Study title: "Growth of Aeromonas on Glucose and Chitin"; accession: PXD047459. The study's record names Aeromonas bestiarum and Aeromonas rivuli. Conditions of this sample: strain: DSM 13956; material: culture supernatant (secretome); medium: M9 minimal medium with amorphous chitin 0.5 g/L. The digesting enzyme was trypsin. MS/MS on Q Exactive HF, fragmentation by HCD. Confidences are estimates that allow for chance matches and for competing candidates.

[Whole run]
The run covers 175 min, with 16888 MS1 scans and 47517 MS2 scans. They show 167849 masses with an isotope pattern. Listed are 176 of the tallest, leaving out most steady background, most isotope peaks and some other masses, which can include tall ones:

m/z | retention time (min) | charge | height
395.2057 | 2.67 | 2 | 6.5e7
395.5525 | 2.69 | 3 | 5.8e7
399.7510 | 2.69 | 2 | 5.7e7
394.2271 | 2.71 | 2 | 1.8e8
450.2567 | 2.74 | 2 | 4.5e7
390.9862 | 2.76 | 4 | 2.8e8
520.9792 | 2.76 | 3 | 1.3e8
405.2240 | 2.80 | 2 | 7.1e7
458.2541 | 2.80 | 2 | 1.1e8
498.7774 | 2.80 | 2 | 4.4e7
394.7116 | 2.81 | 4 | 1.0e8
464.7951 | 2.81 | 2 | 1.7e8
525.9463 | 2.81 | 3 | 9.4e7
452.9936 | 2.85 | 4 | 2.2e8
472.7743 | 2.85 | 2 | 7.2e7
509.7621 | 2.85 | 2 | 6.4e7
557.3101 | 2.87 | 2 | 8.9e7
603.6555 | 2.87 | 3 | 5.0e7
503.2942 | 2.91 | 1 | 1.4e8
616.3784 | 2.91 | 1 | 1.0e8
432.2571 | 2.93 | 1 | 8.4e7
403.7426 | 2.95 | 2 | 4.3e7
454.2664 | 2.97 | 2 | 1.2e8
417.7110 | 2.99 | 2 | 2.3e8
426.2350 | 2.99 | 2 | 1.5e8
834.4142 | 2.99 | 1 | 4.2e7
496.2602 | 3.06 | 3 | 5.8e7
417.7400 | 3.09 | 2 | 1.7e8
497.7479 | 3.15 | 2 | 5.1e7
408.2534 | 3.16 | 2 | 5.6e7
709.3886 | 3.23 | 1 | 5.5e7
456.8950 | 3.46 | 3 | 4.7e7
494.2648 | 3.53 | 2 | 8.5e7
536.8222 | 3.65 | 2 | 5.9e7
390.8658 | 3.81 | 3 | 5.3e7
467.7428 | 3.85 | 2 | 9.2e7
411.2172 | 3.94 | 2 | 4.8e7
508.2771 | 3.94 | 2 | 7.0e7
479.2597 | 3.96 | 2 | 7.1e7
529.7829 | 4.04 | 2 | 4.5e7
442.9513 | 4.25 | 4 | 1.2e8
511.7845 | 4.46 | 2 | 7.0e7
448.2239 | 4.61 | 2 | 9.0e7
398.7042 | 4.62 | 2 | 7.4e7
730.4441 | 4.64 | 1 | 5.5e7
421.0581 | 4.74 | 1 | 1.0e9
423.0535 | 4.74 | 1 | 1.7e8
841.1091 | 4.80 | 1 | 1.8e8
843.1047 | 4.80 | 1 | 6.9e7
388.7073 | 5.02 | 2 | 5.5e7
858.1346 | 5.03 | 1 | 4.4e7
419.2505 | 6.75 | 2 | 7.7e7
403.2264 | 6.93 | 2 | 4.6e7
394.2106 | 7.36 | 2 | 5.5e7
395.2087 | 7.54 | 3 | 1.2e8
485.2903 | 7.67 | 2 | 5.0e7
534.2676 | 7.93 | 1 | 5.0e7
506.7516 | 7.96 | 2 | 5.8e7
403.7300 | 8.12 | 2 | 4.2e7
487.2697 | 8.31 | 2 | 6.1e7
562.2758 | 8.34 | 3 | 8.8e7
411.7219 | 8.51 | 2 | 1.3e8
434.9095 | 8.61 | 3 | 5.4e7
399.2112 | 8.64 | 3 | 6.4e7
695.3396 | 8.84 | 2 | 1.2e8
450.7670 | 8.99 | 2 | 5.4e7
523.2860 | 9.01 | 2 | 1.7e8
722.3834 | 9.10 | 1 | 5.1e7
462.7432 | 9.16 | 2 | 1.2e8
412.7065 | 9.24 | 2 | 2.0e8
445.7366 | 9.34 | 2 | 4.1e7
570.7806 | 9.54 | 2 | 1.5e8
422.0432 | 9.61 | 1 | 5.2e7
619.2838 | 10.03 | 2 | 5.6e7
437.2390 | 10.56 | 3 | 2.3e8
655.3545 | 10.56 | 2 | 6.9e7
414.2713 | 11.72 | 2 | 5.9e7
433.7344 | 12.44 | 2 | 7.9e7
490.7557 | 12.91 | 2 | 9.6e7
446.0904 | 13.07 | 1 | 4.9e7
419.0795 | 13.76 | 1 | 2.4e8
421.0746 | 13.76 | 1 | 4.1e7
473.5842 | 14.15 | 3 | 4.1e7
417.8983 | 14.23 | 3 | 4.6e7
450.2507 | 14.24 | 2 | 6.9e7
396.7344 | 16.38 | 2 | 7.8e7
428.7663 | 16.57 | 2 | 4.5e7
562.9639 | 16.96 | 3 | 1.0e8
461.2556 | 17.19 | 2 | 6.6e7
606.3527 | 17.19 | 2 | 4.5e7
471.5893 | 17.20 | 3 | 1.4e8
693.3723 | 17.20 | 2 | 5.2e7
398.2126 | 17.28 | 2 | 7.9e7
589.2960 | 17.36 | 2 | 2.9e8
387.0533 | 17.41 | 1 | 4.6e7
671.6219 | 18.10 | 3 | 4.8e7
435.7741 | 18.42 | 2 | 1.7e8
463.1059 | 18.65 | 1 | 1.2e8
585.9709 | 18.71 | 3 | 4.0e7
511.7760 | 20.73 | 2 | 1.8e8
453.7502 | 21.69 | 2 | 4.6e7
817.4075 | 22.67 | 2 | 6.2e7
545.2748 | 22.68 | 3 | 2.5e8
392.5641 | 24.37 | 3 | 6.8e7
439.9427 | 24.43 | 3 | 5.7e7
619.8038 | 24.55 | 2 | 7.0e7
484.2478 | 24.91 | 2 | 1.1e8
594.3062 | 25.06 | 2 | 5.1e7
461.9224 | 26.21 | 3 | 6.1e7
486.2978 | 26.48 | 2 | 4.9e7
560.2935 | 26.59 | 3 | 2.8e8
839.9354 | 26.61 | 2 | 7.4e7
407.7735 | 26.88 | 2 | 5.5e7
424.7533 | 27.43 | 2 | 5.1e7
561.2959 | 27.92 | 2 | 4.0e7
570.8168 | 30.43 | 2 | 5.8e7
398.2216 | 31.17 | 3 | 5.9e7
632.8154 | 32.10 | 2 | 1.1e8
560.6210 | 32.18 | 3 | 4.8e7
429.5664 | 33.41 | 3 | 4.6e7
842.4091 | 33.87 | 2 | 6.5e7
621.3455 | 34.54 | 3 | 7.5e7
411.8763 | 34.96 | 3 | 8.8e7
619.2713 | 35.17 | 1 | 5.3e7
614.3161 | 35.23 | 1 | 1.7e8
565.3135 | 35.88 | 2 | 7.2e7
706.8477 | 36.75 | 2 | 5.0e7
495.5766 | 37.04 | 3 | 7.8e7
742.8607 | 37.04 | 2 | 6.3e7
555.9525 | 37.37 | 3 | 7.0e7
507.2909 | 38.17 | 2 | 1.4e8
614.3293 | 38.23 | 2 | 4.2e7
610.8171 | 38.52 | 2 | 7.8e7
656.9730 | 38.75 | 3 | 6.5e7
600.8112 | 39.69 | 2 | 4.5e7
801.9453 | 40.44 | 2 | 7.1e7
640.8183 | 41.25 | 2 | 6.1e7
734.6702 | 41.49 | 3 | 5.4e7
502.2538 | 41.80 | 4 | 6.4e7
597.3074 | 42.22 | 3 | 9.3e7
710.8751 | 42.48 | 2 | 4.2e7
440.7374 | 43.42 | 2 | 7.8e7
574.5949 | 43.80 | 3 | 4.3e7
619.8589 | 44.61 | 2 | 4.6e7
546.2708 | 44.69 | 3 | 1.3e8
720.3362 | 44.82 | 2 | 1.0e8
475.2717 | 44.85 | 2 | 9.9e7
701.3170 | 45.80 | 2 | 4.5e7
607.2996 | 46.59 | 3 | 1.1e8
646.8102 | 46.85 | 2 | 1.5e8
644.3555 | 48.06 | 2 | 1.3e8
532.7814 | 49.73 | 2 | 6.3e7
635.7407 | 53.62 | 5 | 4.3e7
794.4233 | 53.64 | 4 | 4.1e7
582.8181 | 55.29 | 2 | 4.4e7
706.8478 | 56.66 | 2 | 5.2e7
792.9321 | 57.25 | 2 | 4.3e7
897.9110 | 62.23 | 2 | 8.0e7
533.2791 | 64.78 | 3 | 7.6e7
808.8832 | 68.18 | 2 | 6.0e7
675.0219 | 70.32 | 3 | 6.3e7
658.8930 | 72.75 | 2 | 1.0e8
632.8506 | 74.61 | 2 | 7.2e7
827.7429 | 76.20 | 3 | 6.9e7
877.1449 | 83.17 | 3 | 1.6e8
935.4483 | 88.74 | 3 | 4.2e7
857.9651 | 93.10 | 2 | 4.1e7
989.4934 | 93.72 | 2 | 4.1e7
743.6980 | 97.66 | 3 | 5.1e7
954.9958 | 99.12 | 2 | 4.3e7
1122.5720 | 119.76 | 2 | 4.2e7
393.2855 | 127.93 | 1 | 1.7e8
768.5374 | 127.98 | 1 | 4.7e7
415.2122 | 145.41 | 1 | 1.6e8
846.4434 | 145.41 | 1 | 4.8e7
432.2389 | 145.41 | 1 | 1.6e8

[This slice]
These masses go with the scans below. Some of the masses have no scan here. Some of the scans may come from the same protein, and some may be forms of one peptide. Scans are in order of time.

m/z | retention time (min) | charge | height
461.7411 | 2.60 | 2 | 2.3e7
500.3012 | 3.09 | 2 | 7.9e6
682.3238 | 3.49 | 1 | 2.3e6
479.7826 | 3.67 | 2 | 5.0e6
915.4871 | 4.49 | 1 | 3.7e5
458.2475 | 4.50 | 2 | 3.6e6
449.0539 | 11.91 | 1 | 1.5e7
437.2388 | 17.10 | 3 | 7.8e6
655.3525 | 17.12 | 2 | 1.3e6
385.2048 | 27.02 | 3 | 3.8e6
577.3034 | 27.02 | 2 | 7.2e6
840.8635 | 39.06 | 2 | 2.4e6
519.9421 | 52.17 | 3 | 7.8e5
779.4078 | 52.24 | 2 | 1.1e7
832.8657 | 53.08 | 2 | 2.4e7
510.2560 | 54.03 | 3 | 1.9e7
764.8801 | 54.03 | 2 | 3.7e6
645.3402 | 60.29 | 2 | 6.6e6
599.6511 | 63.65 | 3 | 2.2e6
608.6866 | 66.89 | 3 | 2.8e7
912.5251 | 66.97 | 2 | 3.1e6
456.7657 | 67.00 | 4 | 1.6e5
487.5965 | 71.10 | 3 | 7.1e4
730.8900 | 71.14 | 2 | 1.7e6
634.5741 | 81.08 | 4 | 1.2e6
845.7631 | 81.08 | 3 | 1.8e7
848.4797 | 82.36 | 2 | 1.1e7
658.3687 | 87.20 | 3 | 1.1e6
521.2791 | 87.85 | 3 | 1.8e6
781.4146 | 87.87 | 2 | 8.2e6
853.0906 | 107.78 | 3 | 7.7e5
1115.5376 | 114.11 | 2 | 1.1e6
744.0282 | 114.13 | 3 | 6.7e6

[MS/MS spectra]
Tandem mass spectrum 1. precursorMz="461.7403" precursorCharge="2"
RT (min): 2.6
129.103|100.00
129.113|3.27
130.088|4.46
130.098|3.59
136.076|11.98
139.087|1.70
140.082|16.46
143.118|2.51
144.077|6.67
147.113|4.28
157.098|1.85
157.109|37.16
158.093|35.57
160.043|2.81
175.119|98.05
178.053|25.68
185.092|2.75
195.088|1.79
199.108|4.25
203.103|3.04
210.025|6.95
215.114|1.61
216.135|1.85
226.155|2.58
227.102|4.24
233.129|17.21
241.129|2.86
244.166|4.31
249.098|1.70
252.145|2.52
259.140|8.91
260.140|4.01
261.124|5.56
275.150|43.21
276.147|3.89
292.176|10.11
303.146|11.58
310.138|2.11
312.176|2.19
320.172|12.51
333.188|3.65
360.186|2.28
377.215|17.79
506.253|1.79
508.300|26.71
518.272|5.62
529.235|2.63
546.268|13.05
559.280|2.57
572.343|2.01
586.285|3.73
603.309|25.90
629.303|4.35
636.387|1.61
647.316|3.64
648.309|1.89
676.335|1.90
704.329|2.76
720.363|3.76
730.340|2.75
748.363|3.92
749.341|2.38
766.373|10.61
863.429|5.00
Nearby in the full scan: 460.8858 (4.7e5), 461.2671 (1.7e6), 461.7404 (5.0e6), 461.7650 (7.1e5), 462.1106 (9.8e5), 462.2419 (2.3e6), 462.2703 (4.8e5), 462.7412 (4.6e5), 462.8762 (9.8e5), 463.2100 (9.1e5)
Fragment assignments: 129.113 is a_1 | 136.076 is Imm-Y | 157.109 is y_1-H2O | 158.093 is y_1-NH3 | 175.119 is y_1 | 185.092 is internal TT-H2O | 199.108 is internal PE-CO | 203.103 is internal TT | 227.102 is internal PE | 233.129 is internal YP-CO | 259.140 is y_2-NH3 | 261.124 is internal YP | 292.176 is a_2 | 303.146 is b_2-NH3 | 320.172 is b_2 | 360.186 is y_3-NH3 | 377.215 is y_3 | 506.253 is y_4 | 518.272 is a_4 | 529.235 is b_4-NH3 | 546.268 is b_4 | 586.285 is y_5-NH3 | 603.309 is y_5 | 629.303 is b_5-H2O | 647.316 is b_5 | 720.363 is a_6 | 748.363 is b_6 | 749.341 is y_6-NH3 | 766.373 is y_6
Candidate peptides:
1. RYPETTR | 0.99

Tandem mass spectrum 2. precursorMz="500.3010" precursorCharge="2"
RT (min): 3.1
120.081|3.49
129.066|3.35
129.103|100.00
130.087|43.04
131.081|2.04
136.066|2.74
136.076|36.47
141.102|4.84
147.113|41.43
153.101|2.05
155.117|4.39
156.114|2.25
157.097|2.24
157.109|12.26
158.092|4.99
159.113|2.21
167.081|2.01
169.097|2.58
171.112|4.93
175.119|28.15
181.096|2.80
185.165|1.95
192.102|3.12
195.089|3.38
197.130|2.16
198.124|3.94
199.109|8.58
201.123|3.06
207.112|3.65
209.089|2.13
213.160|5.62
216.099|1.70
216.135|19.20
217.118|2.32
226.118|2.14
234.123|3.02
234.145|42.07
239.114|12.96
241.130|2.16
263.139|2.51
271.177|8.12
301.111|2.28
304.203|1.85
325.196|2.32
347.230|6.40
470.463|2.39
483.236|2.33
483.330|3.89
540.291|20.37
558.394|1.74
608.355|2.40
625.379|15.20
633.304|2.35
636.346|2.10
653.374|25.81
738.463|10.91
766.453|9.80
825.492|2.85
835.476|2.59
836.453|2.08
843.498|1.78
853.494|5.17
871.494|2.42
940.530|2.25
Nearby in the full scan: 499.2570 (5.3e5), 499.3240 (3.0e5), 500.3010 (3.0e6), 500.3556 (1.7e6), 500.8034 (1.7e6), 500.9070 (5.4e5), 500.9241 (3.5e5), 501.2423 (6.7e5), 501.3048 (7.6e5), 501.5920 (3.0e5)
Fragment assignments: 129.103 is y_1-H2O | 130.087 is y_1-NH3 | 147.113 is y_1 | 216.135 is y_2-H2O | 217.118 is y_2-NH3 | 234.145 is y_2 | 325.196 is b_3 | 347.230 is y_3 | 540.291 is b_5 | 625.379 is a_6 | 636.346 is b_6-NH3 | 653.374 is b_6 | 738.463 is a_7 | 766.453 is b_7 | 825.492 is y_8-H2O | 835.476 is b_8-H2O | 836.453 is b_8-NH3 | 843.498 is y_8 | 853.494 is b_8
Candidate peptides:
1. RPASQLLSK | 0.99

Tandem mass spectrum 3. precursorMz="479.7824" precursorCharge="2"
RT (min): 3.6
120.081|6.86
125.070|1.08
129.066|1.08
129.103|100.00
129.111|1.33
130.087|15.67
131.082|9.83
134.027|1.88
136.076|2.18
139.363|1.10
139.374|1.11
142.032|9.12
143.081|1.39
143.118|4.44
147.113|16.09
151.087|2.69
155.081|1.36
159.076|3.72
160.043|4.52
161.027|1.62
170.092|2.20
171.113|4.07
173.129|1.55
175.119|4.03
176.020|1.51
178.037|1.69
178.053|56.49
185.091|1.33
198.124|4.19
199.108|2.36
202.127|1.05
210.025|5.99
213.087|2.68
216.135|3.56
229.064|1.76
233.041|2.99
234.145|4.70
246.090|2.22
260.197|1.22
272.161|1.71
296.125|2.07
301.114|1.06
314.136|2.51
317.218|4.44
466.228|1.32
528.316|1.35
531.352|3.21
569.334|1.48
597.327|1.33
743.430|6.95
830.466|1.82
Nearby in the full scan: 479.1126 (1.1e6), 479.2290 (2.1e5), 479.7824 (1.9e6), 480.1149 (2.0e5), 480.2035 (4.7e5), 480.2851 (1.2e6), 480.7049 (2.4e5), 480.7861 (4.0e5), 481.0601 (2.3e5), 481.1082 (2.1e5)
Fragment assignments: 129.103 is y_1-H2O | 130.087 is y_1-NH3 | 147.113 is y_1 | 198.124 is b_2-H2O | 199.108 is b_2-NH3 | 216.135 is b_2 | 260.197 is y_2 | 317.218 is y_3 | 531.352 is y_5 | 743.430 is y_7 | 830.466 is y_8
Candidate peptides:
1. KSPDTLGIK | 0.99

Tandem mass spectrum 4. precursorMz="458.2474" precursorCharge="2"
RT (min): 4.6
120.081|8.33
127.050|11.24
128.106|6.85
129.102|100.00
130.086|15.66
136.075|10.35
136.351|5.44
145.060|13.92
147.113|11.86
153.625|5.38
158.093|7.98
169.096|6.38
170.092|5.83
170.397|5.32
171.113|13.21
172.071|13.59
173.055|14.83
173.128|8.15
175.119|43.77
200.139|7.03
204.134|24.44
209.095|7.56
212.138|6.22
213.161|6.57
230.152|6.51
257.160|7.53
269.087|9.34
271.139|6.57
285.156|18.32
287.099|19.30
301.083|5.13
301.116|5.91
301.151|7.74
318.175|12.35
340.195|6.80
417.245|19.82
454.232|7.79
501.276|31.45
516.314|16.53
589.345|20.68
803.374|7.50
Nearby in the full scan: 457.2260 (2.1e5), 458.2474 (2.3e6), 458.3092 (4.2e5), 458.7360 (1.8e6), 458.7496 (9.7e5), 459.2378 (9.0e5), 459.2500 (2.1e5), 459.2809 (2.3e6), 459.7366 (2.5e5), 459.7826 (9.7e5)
Fragment assignments: 129.102 is y_1-H2O | 130.086 is y_1-NH3 | 145.060 is a_2 | 147.113 is y_1 | 173.055 is b_2 | 204.134 is y_2 | 269.087 is b_3-H2O | 271.139 is internal VNG | 285.156 is internal GNL | 287.099 is b_3 | 301.151 is y_3-NH3 | 318.175 is y_3 | 417.245 is y_4 | 516.314 is y_5
Candidate peptides:
1. DGNLVVNGK | 0.99

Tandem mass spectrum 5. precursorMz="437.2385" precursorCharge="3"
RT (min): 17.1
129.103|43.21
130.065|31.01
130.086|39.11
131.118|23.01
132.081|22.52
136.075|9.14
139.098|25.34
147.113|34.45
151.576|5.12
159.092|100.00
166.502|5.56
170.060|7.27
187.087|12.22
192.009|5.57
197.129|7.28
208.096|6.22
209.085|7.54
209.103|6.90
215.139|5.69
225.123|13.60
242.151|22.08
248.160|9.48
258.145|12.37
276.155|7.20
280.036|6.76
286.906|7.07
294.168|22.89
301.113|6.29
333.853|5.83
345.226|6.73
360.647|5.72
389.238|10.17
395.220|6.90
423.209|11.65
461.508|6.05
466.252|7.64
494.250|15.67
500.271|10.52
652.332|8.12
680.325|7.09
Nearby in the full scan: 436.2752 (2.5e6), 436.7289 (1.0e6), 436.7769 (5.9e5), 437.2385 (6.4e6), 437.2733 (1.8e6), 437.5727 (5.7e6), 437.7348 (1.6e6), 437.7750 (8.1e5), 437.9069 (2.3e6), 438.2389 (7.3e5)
Fragment assignments: 129.103 is y_1-H2O | 130.086 is y_1-NH3 | 147.113 is y_1 | 159.092 is Imm-W | 242.151 is internal LQ | 258.145 is y_2-H2O | 276.155 is y_2 | 294.168 is b_2 | 389.238 is y_3 | 395.220 is a_3 | 423.209 is b_3 | 466.252 is a_4 | 494.250 is b_4 | 500.271 is y_4-NH3 | 652.332 is a_5 | 680.325 is b_5
Candidate peptides:
1. RHEAWLQLEK | 0.99

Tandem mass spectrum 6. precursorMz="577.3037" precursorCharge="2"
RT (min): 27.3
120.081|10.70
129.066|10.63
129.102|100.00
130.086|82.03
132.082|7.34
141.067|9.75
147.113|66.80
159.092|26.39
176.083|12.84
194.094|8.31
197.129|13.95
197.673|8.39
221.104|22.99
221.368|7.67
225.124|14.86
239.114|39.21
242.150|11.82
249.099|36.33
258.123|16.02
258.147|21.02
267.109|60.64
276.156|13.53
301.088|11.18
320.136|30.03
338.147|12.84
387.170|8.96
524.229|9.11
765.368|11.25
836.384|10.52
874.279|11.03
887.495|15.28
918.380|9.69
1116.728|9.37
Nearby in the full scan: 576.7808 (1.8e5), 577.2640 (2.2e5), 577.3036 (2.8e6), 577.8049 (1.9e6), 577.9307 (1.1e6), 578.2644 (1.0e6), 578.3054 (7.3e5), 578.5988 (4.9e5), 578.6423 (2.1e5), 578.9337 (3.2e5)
Against scan 5, this peptide measures about 156.10 Da lighter. Recurring here: scan 5's y_1 and y_2. Moved by the same mass: scan 5's b_3 to 267.109 (b_2 here), b_4 to 338.147 (b_3 here), b_5 to 524.229 (b_4 here).
Fragment assignments: 129.102 is y_1-H2O | 130.086 is y_1-NH3 | 147.113 is y_1 | 159.092 is Imm-W | 239.114 is a_2 | 242.150 is internal LQ | 249.099 is b_2-H2O | 258.123 is internal AW | 258.147 is y_2-H2O | 267.109 is b_2 | 276.156 is y_2 | 320.136 is b_3-H2O | 338.147 is b_3 | 524.229 is b_4 | 765.368 is b_6 | 887.495 is y_7
Candidate peptides:
1. HEAWLQLEK | 0.99

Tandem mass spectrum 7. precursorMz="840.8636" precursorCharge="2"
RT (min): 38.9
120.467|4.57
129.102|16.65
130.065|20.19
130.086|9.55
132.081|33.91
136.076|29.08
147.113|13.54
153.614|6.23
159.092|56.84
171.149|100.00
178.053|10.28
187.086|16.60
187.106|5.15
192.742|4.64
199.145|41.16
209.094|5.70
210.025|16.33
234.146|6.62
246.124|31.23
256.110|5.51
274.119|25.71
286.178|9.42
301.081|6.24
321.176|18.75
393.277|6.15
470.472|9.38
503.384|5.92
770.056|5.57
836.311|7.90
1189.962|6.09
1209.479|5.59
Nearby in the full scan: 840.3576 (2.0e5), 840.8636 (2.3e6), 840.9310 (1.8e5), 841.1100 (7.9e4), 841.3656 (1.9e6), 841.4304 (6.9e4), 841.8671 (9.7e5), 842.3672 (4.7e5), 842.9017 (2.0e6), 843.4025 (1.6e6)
Fragment assignments: 129.102 is y_1-H2O | 130.086 is y_1-NH3 | 136.076 is Imm-Y | 147.113 is y_1 | 159.092 is Imm-W | 171.149 is a_2 | 187.106 is internal VS | 199.145 is b_2 | 234.146 is y_2 | 246.124 is internal SW-CO | 256.110 is internal SW-H2O | 274.119 is internal SW | 286.178 is b_3 | 321.176 is y_3 | 1209.479 is y_10
Candidate peptides:
1. VVSWYDNEM[Oxidation]GYSSK | 0.90

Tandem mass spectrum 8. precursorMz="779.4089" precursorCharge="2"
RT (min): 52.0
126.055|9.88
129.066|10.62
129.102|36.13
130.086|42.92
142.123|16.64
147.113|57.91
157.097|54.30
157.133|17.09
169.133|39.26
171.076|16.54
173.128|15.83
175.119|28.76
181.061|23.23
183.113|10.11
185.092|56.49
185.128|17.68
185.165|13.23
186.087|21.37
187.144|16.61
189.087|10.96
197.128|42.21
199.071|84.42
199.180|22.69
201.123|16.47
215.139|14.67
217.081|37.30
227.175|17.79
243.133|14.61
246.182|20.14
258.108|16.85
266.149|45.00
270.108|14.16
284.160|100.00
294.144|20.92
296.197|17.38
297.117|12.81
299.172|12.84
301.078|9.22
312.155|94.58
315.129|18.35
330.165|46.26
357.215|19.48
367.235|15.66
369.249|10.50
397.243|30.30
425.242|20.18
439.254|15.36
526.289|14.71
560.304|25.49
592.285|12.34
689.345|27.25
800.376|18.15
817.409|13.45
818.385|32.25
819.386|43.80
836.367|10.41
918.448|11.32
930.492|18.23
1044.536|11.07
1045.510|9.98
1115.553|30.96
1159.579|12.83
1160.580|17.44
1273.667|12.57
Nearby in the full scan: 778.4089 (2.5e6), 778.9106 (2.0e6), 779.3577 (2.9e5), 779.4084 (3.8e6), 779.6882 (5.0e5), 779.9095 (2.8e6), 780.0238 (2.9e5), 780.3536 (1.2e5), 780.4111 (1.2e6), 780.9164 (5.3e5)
Fragment assignments: 129.102 is y_1-H2O | 130.086 is y_1-NH3 | 147.113 is y_1 | 189.087 is a_2 | 199.071 is b_2-H2O | 217.081 is b_2 | 246.182 is y_2 | 297.117 is internal QEG-H2O | 299.172 is internal LAN | 312.155 is b_3-H2O | 315.129 is internal QEG | 330.165 is b_3 | 357.215 is y_3-H2O | 425.242 is b_4-H2O | 560.304 is y_5 | 689.345 is y_6 | 800.376 is y_7-NH3 | 817.409 is y_7 | 930.492 is y_8 | 1044.536 is y_9 | 1115.553 is y_10
Candidate peptides:
1. ESLLANLQEGQEVK | 0.99

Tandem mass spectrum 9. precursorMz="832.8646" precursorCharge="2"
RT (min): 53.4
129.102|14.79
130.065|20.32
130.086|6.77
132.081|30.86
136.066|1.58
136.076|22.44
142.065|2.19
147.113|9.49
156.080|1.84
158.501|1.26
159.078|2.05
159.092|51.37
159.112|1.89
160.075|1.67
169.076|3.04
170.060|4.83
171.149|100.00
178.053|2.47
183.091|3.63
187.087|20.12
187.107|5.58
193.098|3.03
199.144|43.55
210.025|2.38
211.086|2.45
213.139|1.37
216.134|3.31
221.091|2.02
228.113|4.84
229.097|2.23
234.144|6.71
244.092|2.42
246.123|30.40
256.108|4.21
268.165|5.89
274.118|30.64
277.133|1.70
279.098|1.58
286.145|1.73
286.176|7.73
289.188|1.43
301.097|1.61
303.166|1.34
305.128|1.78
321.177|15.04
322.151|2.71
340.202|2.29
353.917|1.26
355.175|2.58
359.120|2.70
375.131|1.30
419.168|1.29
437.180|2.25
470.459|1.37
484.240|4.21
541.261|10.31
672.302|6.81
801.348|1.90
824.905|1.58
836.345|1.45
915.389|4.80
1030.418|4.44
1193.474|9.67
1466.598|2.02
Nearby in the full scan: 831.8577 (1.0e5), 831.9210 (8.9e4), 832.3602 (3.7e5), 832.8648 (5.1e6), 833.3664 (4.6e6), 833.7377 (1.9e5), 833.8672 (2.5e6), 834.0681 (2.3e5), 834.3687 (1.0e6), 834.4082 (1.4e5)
Compared with scan 7, the neutral mass is about 16.00 Da lighter. The peaks in common include scan 7's b_2, b_3, y_1, y_2 and y_3. Shifted by that mass: scan 7's y_10 to 1193.474.
Fragment assignments: 129.102 is y_1-H2O | 130.086 is y_1-NH3 | 136.076 is Imm-Y | 147.113 is y_1 | 159.092 is Imm-W | 159.112 is internal VS-CO | 171.149 is a_2 | 187.107 is internal VS | 193.098 is internal GY-CO | 199.144 is b_2 | 216.134 is y_2-H2O | 221.091 is internal GY | 234.144 is y_2 | 244.092 is internal NE | 246.123 is internal SW-CO | 256.108 is internal SW-H2O | 268.165 is b_3-H2O | 274.118 is internal SW | 279.098 is internal YD | 286.176 is b_3 | 303.166 is y_3-H2O | 321.177 is y_3 | 359.120 is internal DNE | 375.131 is internal NEM | 437.180 is internal SWY | 484.240 is y_4 | 541.261 is y_5 | 672.302 is y_6 | 801.348 is y_7 | 915.389 is y_8 | 1030.418 is y_9 | 1193.474 is y_10 | 1466.598 is y_12
Candidate peptides:
1. VVSWYDNEMGYSSK | 0.99

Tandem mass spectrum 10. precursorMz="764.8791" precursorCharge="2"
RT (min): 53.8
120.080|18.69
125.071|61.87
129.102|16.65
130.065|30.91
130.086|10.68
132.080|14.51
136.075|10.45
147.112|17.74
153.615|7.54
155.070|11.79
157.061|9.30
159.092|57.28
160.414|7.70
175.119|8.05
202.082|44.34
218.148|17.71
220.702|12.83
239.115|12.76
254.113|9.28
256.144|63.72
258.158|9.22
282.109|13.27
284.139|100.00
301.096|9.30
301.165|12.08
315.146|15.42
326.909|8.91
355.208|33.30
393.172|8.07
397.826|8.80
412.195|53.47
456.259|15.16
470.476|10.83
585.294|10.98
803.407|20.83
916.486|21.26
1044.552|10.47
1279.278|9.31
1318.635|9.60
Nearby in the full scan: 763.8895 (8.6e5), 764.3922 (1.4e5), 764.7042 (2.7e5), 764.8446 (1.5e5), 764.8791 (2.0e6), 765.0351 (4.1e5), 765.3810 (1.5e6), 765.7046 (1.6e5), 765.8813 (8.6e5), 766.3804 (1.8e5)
Fragment assignments: 120.080 is Imm-F | 129.102 is y_1-H2O | 130.086 is y_1-NH3 | 147.112 is y_1 | 159.092 is Imm-W | 202.082 is b_2 | 218.148 is y_2 | 282.109 is b_3-NH3 | 355.208 is y_3 | 412.195 is internal PWQ | 456.259 is y_4 | 585.294 is y_5 | 803.407 is y_7 | 916.486 is y_8 | 1044.552 is y_9
Candidate peptides:
1. SNPWQLFAETHAK | 0.99

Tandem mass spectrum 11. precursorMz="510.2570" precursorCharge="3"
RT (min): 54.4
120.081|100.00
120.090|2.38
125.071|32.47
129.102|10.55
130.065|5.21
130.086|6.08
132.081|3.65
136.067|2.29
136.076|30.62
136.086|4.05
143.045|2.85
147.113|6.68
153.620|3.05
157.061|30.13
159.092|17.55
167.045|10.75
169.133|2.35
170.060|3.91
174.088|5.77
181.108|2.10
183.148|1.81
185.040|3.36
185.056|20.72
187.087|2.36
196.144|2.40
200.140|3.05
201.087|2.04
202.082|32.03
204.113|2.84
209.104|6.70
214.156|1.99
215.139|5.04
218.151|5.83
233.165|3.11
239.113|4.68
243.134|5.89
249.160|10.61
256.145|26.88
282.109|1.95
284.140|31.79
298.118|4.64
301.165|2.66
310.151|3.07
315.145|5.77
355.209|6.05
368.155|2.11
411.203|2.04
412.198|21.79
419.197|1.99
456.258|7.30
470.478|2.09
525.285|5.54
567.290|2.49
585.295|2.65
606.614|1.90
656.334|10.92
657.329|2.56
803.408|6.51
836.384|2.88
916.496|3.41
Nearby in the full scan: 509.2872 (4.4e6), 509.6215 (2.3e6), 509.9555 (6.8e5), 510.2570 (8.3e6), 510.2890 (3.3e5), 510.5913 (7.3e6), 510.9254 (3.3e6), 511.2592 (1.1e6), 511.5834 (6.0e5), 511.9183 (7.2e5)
The same neutral mass as scan 10, in a different charge state. Shared peaks include that scan's b_2, y_1, y_2, y_3, y_4, y_5, y_7 and y_8.
Fragment assignments: 120.081 is Imm-F | 129.102 is y_1-H2O | 130.086 is y_1-NH3 | 147.113 is y_1 | 159.092 is Imm-W | 174.088 is a_2 | 181.108 is internal HA-CO | 185.056 is b_2-NH3 | 200.140 is y_2-H2O | 201.087 is internal AE | 202.082 is b_2 | 209.104 is internal HA | 218.151 is y_2 | 239.113 is internal TH | 256.145 is internal PW-CO | 282.109 is b_3-NH3 | 284.140 is internal PW | 310.151 is internal THA | 315.145 is internal WQ | 355.209 is y_3 | 368.155 is internal ETH | 412.198 is internal PWQ | 456.258 is y_4 | 525.285 is internal PWQL | 567.290 is y_5-H2O | 585.295 is y_5 | 656.334 is y_6 | 803.408 is y_7 | 916.496 is y_8
Candidate peptides:
1. SNPWQLFAETHAK | 0.99

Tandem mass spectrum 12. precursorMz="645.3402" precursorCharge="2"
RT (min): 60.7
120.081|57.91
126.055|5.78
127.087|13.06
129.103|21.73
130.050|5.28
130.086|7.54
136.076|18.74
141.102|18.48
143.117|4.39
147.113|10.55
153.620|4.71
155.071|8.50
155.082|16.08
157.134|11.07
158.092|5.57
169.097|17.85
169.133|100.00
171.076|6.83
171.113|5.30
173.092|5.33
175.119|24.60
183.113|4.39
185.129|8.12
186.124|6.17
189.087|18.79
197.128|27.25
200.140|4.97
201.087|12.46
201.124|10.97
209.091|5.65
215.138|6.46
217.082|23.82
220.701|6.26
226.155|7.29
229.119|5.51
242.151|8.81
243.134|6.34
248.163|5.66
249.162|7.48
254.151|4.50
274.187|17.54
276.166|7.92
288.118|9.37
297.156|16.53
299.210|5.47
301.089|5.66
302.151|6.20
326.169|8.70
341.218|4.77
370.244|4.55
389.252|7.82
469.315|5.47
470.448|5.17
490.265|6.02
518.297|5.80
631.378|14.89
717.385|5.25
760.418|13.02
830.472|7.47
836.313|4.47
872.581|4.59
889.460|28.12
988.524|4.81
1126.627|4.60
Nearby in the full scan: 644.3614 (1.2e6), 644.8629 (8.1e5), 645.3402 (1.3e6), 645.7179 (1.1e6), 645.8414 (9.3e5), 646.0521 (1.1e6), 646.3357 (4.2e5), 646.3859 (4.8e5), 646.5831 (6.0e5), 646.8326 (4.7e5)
Fragment assignments: 120.081 is Imm-F | 158.092 is y_1-NH3 | 175.119 is y_1 | 254.151 is internal GPV | 276.166 is y_2 | 302.151 is b_3 | 326.169 is internal PVE | 389.252 is y_3 | 518.297 is y_4 | 631.378 is y_5 | 760.418 is y_6 | 889.460 is y_7 | 988.524 is y_8
Candidate peptides:
1. FGPVEELELTR | 0.99

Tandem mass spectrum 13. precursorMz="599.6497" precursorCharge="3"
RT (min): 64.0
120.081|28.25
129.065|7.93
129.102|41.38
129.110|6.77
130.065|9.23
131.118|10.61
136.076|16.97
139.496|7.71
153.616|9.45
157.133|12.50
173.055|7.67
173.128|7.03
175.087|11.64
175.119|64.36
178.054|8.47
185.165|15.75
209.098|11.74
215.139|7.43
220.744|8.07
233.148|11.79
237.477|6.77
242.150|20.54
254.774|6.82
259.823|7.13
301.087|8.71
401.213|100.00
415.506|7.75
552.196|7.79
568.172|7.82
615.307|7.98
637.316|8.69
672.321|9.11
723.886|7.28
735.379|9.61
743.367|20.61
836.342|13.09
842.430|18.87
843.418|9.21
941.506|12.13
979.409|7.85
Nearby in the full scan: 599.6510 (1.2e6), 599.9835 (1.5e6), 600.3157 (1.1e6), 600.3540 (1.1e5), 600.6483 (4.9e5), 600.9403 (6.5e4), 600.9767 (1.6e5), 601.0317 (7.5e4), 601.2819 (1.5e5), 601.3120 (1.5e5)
Fragment assignments: 175.119 is y_1 | 401.213 is y_3 | 615.307 is y_5 | 672.321 is b_6 | 743.367 is b_7 | 842.430 is b_8 | 941.506 is b_9
Candidate peptides:
1. KGDEIEAVVLQVDPER | 0.90

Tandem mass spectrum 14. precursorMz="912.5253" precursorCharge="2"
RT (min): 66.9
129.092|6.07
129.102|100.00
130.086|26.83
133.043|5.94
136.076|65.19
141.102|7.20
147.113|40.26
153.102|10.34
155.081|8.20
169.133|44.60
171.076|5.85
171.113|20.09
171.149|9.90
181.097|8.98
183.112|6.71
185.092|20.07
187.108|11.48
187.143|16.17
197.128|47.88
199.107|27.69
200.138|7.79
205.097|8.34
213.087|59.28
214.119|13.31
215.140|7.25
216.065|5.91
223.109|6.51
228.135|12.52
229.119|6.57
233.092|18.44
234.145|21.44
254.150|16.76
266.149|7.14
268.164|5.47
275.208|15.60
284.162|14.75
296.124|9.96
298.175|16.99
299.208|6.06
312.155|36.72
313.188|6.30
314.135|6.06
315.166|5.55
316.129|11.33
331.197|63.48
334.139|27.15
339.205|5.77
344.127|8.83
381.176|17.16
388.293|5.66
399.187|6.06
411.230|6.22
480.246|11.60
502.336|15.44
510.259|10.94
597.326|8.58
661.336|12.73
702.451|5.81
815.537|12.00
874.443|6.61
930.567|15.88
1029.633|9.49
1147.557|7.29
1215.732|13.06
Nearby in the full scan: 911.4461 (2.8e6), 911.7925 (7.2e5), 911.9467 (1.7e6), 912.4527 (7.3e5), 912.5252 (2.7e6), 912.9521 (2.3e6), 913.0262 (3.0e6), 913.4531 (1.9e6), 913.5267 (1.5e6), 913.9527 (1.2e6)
Fragment assignments: 129.102 is y_1-H2O | 130.086 is y_1-NH3 | 147.113 is y_1 | 169.133 is a_2 | 197.128 is b_2 | 275.208 is y_2 | 296.124 is internal TPD-H2O | 298.175 is b_3 | 312.155 is internal PDV | 314.135 is internal TPD | 315.166 is internal TVN | 388.293 is y_3 | 399.187 is internal PDVS | 502.336 is y_4 | 510.259 is b_5 | 597.326 is internal PDVSVV | 702.451 is y_6 | 815.537 is y_7 | 930.567 is y_8 | 1029.633 is y_9 | 1215.732 is y_11
Candidate peptides:
1. VPTPDVSVVDLTVNLKK | 0.99

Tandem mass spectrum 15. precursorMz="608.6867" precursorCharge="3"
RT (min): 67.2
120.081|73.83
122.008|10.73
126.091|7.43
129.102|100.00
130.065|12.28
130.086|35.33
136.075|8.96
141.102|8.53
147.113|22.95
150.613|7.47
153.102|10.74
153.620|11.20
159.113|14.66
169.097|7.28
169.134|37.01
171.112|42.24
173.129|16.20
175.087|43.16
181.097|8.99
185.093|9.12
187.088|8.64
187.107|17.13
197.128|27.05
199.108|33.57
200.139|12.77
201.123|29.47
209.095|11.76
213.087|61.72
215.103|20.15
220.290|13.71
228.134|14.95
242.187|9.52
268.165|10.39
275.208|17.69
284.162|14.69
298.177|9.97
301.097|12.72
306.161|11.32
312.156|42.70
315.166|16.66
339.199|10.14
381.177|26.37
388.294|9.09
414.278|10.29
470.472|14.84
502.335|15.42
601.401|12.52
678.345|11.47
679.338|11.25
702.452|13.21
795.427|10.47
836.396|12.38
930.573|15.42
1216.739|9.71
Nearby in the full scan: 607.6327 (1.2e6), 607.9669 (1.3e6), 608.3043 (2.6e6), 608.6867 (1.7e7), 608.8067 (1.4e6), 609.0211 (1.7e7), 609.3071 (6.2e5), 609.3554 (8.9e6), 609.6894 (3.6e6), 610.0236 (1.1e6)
Same neutral mass as scan 14, in a different charge state and at about the same time. The peaks in common include scan 14's b_2, b_3, y_1, y_2, y_3, y_4, y_6 and y_8.
Fragment assignments: 129.102 is y_1-H2O | 130.086 is y_1-NH3 | 147.113 is y_1 | 169.134 is a_2 | 197.128 is b_2 | 275.208 is y_2 | 298.177 is b_3 | 312.156 is internal PDV | 315.166 is internal TVN | 388.294 is y_3 | 502.335 is y_4 | 601.401 is y_5 | 678.345 is b_7-H2O | 702.452 is y_6 | 795.427 is b_8 | 930.573 is y_8
Candidate peptides:
1. VPTPDVSVVDLTVNLKK | 0.99

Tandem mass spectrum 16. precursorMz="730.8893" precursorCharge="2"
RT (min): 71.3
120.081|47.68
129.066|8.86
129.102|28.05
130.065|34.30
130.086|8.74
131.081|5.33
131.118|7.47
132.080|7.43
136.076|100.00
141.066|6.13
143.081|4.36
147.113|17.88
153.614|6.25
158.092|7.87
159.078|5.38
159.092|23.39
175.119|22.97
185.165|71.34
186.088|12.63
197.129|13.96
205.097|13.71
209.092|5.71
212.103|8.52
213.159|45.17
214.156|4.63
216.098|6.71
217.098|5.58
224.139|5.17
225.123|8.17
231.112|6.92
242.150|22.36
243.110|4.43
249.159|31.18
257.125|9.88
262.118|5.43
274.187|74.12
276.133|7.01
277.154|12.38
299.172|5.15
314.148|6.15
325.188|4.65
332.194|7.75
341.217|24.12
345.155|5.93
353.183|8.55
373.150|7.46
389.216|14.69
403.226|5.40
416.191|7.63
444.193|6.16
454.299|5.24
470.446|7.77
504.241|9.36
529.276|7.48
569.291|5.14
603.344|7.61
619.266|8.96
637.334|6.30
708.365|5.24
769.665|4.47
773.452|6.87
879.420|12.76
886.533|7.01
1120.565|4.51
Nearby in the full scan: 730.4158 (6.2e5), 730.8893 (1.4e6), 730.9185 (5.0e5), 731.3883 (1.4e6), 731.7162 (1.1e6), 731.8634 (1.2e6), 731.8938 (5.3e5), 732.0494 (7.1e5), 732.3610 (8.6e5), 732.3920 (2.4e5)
Fragment assignments: 120.081 is Imm-F | 158.092 is y_1-NH3 | 175.119 is y_1 | 185.165 is a_2 | 213.159 is b_2 | 274.187 is y_2 | 341.217 is b_3 | 389.216 is y_3 | 454.299 is b_4 | 504.241 is y_4 | 619.266 is y_5 | 879.420 is y_7 | 1120.565 is y_9
Candidate peptides:
1. VLQLQFIDDDVR | 0.99

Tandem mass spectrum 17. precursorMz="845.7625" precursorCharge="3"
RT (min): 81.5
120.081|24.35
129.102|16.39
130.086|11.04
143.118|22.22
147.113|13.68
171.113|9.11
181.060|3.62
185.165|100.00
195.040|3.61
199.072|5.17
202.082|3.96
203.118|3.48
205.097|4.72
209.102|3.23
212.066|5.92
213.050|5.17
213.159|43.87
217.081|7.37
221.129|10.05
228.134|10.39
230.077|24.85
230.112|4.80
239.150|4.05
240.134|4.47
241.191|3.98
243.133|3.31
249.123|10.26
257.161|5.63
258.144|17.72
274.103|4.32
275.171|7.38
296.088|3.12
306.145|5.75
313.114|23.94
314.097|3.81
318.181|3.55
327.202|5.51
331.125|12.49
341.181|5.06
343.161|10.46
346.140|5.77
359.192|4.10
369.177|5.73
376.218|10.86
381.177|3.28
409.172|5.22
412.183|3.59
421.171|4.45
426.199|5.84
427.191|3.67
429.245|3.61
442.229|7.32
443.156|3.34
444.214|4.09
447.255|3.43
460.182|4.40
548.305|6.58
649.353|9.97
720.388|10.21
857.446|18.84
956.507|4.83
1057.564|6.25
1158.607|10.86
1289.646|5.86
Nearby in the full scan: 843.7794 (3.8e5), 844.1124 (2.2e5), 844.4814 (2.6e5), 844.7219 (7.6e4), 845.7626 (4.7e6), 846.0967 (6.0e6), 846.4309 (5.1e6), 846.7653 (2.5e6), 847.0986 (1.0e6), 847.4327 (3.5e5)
Fragment assignments: 120.081 is Imm-F | 129.102 is y_1-H2O | 130.086 is y_1-NH3 | 143.118 is internal GI-CO | 147.113 is y_1 | 171.113 is internal GI | 185.165 is a_2 | 199.072 is internal DT-H2O | 202.082 is internal ND-CO | 205.097 is internal FG | 209.102 is internal HA | 213.159 is b_2 | 217.081 is internal DT | 221.129 is internal TF-CO | 228.134 is internal LN | 230.077 is internal ND | 230.112 is internal TQ | 243.133 is internal IE | 249.123 is internal TF | 257.161 is y_2-H2O | 258.144 is y_2-NH3 | 274.103 is internal ESG | 275.171 is y_2 | 306.145 is internal TFG | 313.114 is internal NDT-H2O | 318.181 is internal FGI | 327.202 is b_3 | 331.125 is internal NDT | 343.161 is internal LND | 359.192 is y_3-NH3 | 376.218 is y_3 | 421.171 is internal DTFG | 429.245 is y_4-H2O | 442.229 is b_4 | 447.255 is y_4 | 548.305 is y_5 | 649.353 is y_6 | 720.388 is y_7 | 857.446 is y_8 | 956.507 is y_9 | 1057.564 is y_10 | 1158.607 is y_11 | 1289.646 is y_12
Candidate peptides:
1. VLNDTFGIESGLMTTVHATTATQK | 0.99

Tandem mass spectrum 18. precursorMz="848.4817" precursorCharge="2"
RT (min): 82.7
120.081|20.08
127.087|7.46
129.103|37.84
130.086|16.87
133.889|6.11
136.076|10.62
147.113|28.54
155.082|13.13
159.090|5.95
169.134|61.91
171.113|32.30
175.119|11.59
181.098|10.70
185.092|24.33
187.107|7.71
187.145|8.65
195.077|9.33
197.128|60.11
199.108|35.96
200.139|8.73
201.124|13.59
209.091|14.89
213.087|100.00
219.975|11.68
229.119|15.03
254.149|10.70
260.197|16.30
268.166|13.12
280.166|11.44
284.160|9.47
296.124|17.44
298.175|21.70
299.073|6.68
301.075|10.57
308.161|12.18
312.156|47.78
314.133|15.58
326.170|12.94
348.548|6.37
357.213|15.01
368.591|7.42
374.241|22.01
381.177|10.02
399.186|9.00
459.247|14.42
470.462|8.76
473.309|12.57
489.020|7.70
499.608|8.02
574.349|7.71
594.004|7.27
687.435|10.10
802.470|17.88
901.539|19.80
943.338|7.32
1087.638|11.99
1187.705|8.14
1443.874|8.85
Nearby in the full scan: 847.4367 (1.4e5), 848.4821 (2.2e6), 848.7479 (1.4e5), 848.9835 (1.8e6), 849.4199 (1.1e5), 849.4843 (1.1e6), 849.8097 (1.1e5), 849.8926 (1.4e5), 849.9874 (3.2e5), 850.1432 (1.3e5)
Relative to scan 14, this peptide measures about 128.09 Da lighter. The peaks in common include that scan's b_2, b_3 and y_1. Shifted by that mass: that scan's y_4 to 374.241 (y_3 here), y_7 to 687.435 (y_6 here), y_8 to 802.470 (y_7 here), y_9 to 901.539 (y_8 here), y_11 to 1087.638 (y_10 here).
Fragment assignments: 129.103 is y_1-H2O | 130.086 is y_1-NH3 | 147.113 is y_1 | 169.134 is a_2 | 197.128 is b_2 | 260.197 is y_2 | 280.166 is b_3-H2O | 296.124 is internal TPD-H2O | 298.175 is b_3 | 312.156 is internal PDV | 314.133 is internal TPD | 357.213 is y_3-NH3 | 374.241 is y_3 | 399.186 is internal PDVS | 473.309 is y_4 | 574.349 is y_5 | 687.435 is y_6 | 802.470 is y_7 | 901.539 is y_8 | 1087.638 is y_10
Candidate peptides:
1. VPTPDVSVVDLTVNLK | 0.99

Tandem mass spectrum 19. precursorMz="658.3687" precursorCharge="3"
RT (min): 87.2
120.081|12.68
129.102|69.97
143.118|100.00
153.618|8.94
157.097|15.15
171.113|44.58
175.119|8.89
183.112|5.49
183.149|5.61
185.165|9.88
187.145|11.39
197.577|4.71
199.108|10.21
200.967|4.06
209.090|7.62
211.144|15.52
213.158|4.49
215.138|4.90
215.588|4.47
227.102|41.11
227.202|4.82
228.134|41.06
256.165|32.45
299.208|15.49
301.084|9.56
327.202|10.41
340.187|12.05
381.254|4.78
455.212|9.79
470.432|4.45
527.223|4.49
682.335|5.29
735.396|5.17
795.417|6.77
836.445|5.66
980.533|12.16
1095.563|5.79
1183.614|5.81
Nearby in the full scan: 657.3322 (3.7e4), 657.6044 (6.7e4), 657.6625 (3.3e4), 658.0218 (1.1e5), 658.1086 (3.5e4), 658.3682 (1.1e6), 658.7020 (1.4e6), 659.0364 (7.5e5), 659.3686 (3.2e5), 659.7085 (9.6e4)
Fragment assignments: 120.081 is Imm-F | 129.102 is internal VG-CO | 143.118 is a_2 | 157.097 is internal VG | 171.113 is b_2 | 175.119 is y_1 | 183.149 is internal IP-CO | 185.165 is internal VI-CO | 187.145 is internal LT-CO | 199.108 is internal PE-CO | 209.090 is internal PE-H2O | 211.144 is internal IP | 213.158 is internal VI | 215.138 is internal LT | 227.102 is internal PE | 228.134 is b_3 | 256.165 is internal VGV | 299.208 is a_4 | 327.202 is b_4 | 340.187 is internal IPE | 455.212 is internal PELN[Deamidated] | 682.335 is y_6 | 795.417 is y_7 | 980.533 is y_9 | 1095.563 is y_10
Candidate peptides:
1. AVGVVIPELN[Deamidated]GKLTGMAFR | 0.80

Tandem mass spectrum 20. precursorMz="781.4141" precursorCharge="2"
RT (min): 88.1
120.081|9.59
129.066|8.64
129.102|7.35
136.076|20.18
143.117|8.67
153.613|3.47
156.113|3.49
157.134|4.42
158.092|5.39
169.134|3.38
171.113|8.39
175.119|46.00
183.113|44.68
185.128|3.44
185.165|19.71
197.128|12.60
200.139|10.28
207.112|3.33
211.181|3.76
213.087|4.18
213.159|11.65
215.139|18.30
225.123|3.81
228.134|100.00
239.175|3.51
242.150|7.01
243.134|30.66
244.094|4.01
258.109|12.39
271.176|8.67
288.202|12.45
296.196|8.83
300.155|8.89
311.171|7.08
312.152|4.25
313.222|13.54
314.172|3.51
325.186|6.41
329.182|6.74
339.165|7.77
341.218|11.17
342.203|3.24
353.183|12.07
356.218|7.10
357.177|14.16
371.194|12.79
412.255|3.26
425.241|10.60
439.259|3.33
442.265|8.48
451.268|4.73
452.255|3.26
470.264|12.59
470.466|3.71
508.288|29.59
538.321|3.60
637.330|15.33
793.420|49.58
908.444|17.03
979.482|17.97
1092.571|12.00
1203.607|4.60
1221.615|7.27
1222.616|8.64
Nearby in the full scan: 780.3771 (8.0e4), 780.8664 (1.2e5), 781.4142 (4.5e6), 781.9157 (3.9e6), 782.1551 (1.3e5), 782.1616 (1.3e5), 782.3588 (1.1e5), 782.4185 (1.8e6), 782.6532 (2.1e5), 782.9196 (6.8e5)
Fragment assignments: 129.066 is b_2 | 136.076 is Imm-Y | 143.117 is internal AV-CO | 157.134 is internal LA-CO | 158.092 is y_1-NH3 | 171.113 is internal AV | 175.119 is y_1 | 185.128 is internal LA | 185.165 is internal VI-CO | 200.139 is a_3 | 213.159 is internal VI | 215.139 is internal IE-CO | 225.123 is internal IE-H2O | 228.134 is b_3 | 243.134 is internal IE | 244.094 is internal ADG | 271.176 is y_2-NH3 | 288.202 is y_2 | 300.155 is internal LAD | 313.222 is a_4 | 314.172 is internal ELA | 341.218 is b_4 | 342.203 is internal VIE | 356.218 is internal IEL | 357.177 is internal LADG | 442.265 is a_5 | 451.268 is y_3 | 452.255 is b_5-H2O | 470.264 is b_5 | 508.288 is y_4 | 637.330 is y_5 | 793.420 is y_7 | 908.444 is y_8 | 979.482 is y_9 | 1092.571 is y_10 | 1203.607 is y_11-H2O | 1221.615 is y_11 | 1222.616 is y_11 M+1
Candidate peptides:
1. GAVIELADGVEGYLR | 0.99

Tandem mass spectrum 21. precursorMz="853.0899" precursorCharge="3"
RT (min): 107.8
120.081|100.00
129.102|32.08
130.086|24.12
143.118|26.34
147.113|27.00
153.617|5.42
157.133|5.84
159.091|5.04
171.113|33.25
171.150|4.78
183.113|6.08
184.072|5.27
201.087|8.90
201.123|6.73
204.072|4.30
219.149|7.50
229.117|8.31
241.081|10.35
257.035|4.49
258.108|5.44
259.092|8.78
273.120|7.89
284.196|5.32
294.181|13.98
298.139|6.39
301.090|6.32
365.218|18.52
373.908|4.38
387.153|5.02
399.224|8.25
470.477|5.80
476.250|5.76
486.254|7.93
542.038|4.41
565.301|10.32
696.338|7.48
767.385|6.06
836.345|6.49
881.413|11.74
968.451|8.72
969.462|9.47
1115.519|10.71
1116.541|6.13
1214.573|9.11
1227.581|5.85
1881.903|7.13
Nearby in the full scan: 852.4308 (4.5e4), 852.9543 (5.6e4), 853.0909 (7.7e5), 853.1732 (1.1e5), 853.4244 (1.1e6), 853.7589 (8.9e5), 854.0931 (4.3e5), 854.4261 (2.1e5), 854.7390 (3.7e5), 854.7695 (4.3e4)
Fragment assignments: 120.081 is Imm-F | 129.102 is y_1-H2O | 130.086 is y_1-NH3 | 143.118 is a_2 | 147.113 is y_1 | 171.113 is b_2 | 183.113 is y_3²⁺ | 201.087 is internal AE | 201.123 is internal SL | 229.117 is internal ID | 241.081 is internal EE-H2O | 258.108 is internal QE | 259.092 is internal EE | 273.120 is internal SNA | 284.196 is b_3 | 294.181 is y_2 | 365.218 is y_3 | 387.153 is internal QEE | 399.224 is b_4 | 476.250 is y_4-H2O | 486.254 is b_5 | 565.301 is y_5 | 1227.581 is b_11
Candidate peptides:
1. VAIDSLNQQEEVVFSNAM[Oxidation]AEAFK via the M+1 peak | 0.85

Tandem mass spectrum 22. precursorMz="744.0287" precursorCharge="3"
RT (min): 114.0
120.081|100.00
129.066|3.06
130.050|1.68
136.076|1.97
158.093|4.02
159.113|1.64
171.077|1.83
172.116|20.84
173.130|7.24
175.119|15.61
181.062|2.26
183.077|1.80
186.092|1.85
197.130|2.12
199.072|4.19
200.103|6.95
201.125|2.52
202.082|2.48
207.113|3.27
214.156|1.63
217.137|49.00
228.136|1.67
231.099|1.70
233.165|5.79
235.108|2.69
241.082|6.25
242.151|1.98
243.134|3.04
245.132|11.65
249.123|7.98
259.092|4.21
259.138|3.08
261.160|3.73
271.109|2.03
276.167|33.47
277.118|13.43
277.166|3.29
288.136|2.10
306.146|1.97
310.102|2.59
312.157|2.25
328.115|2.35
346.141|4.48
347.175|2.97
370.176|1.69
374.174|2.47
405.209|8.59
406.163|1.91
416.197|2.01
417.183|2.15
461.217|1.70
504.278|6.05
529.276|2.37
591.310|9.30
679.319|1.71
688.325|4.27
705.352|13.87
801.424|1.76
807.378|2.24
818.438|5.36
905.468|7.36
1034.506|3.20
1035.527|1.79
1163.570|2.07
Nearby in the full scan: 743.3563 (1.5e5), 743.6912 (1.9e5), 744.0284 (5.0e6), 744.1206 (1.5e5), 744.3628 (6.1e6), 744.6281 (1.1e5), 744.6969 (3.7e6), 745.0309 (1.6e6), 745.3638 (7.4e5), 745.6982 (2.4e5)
Fragment assignments: 120.081 is Imm-F | 158.093 is y_1-NH3 | 173.130 is internal SL-CO | 175.119 is y_1 | 200.103 is internal AQ | 201.125 is internal SL | 202.082 is internal NS | 207.113 is internal SF-CO | 214.156 is internal QL-CO | 217.137 is a_2 | 228.136 is internal LN | 231.099 is internal ET | 233.165 is internal LF-CO | 235.108 is internal SF | 241.082 is internal EE-H2O | 242.151 is internal QL | 243.134 is internal IE | 245.132 is b_2 | 249.123 is internal FE-CO | 259.092 is internal EE | 259.138 is y_2-NH3 | 261.160 is internal LF | 276.167 is y_2 | 277.118 is internal FE | 288.136 is internal SFA-H2O | 306.146 is internal SFA | 347.175 is internal FAQ | 374.174 is b_3 | 405.209 is y_3 | 406.163 is internal FEE | 504.278 is y_4 | 591.310 is y_5 | 679.319 is b_6 | 688.325 is y_6-NH3 | 705.352 is y_6 | 807.378 is b_7 | 818.438 is y_7 | 905.468 is y_8 | 1034.506 is y_9
Candidate peptides:
1. MIESFAQLFEESLNSVETR | 0.99

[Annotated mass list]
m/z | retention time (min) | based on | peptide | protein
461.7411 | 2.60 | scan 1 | RYPETTR | rpsA
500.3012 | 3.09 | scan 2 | RPASQLLSK | Peptide ABC transporter substrate-binding protein (A0AAW7IDG9)
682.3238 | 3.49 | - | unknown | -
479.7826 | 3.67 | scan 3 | KSPDTLGIK | Peptide ABC transporter substrate-binding protein (A0AAW7IDG9)
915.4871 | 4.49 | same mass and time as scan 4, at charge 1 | DGNLVVNGK | gap
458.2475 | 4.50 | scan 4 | DGNLVVNGK | gap
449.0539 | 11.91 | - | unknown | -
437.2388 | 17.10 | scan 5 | RHEAWLQLEK | rpsA
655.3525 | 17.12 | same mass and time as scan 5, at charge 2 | RHEAWLQLEK | rpsA
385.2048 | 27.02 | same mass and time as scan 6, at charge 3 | HEAWLQLEK | rpsA
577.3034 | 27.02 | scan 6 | HEAWLQLEK | rpsA
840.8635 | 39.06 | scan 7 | VVSWYDNEM[Oxidation]GYSSK | gap
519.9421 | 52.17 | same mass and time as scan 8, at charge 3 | ESLLANLQEGQEVK | rpsA
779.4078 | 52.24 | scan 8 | ESLLANLQEGQEVK | rpsA
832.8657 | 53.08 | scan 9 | VVSWYDNEMGYSSK | gap
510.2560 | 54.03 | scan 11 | SNPWQLFAETHAK | rpsA
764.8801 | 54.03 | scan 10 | SNPWQLFAETHAK | rpsA
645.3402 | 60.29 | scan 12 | FGPVEELELTR | aceF
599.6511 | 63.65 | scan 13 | KGDEIEAVVLQVDPER | rpsA
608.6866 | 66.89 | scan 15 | VPTPDVSVVDLTVNLKK | gap
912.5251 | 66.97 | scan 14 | VPTPDVSVVDLTVNLKK | gap
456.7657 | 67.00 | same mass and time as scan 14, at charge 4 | VPTPDVSVVDLTVNLKK | gap
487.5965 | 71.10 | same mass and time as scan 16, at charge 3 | VLQLQFIDDDVR | ycfP
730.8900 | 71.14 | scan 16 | VLQLQFIDDDVR | ycfP
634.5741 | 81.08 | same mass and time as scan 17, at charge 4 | VLNDTFGIESGLMTTVHATTATQK | gap
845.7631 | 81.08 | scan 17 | VLNDTFGIESGLMTTVHATTATQK | gap
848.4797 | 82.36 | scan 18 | VPTPDVSVVDLTVNLK | gap
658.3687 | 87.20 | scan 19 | AVGVVIPELN[Deamidated]GKLTGMAFR (uncertain) | gap, if the peptide is right
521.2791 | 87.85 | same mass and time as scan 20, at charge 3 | GAVIELADGVEGYLR | rpsA
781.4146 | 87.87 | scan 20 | GAVIELADGVEGYLR | rpsA
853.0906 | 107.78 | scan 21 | VAIDSLNQQEEVVFSNAM[Oxidation]AEAFK via the M+1 peak | rpsA
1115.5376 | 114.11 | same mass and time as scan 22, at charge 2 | MIESFAQLFEESLNSVETR | rpsA
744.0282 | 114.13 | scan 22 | MIESFAQLFEESLNSVETR | rpsA

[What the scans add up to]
- Scans 1, 5, 6, 8, 10, 11, 13, 20, 21 and 22: 9 peptides of 30S ribosomal protein S1 (rpsA, A0AAP4N010, Aeromonas bestiarum). These scans cover residues 1-19, 91-100, 183-196, 273-279, 351-363, 411-426, 465-479 and 529-551 of its 556 residues.
- Scans 2 and 3: 2 peptides of Peptide ABC transporter substrate-binding protein (OB959_11490, A0AAW7IDG9, Aeromonas bestiarum). These scans cover residues 152-160 and 350-358 of its 538 residues.
- Scans 4, 7, 9, 14, 15, 17 and 18: 5 peptides of Glyceraldehyde-3-phosphate dehydrogenase (gap, A0AAP4JG53, Aeromonas bestiarum). These scans cover residues 62-70, 161-184, 233-249 and 308-321 of its 331 residues. Scan 19 may belong here too.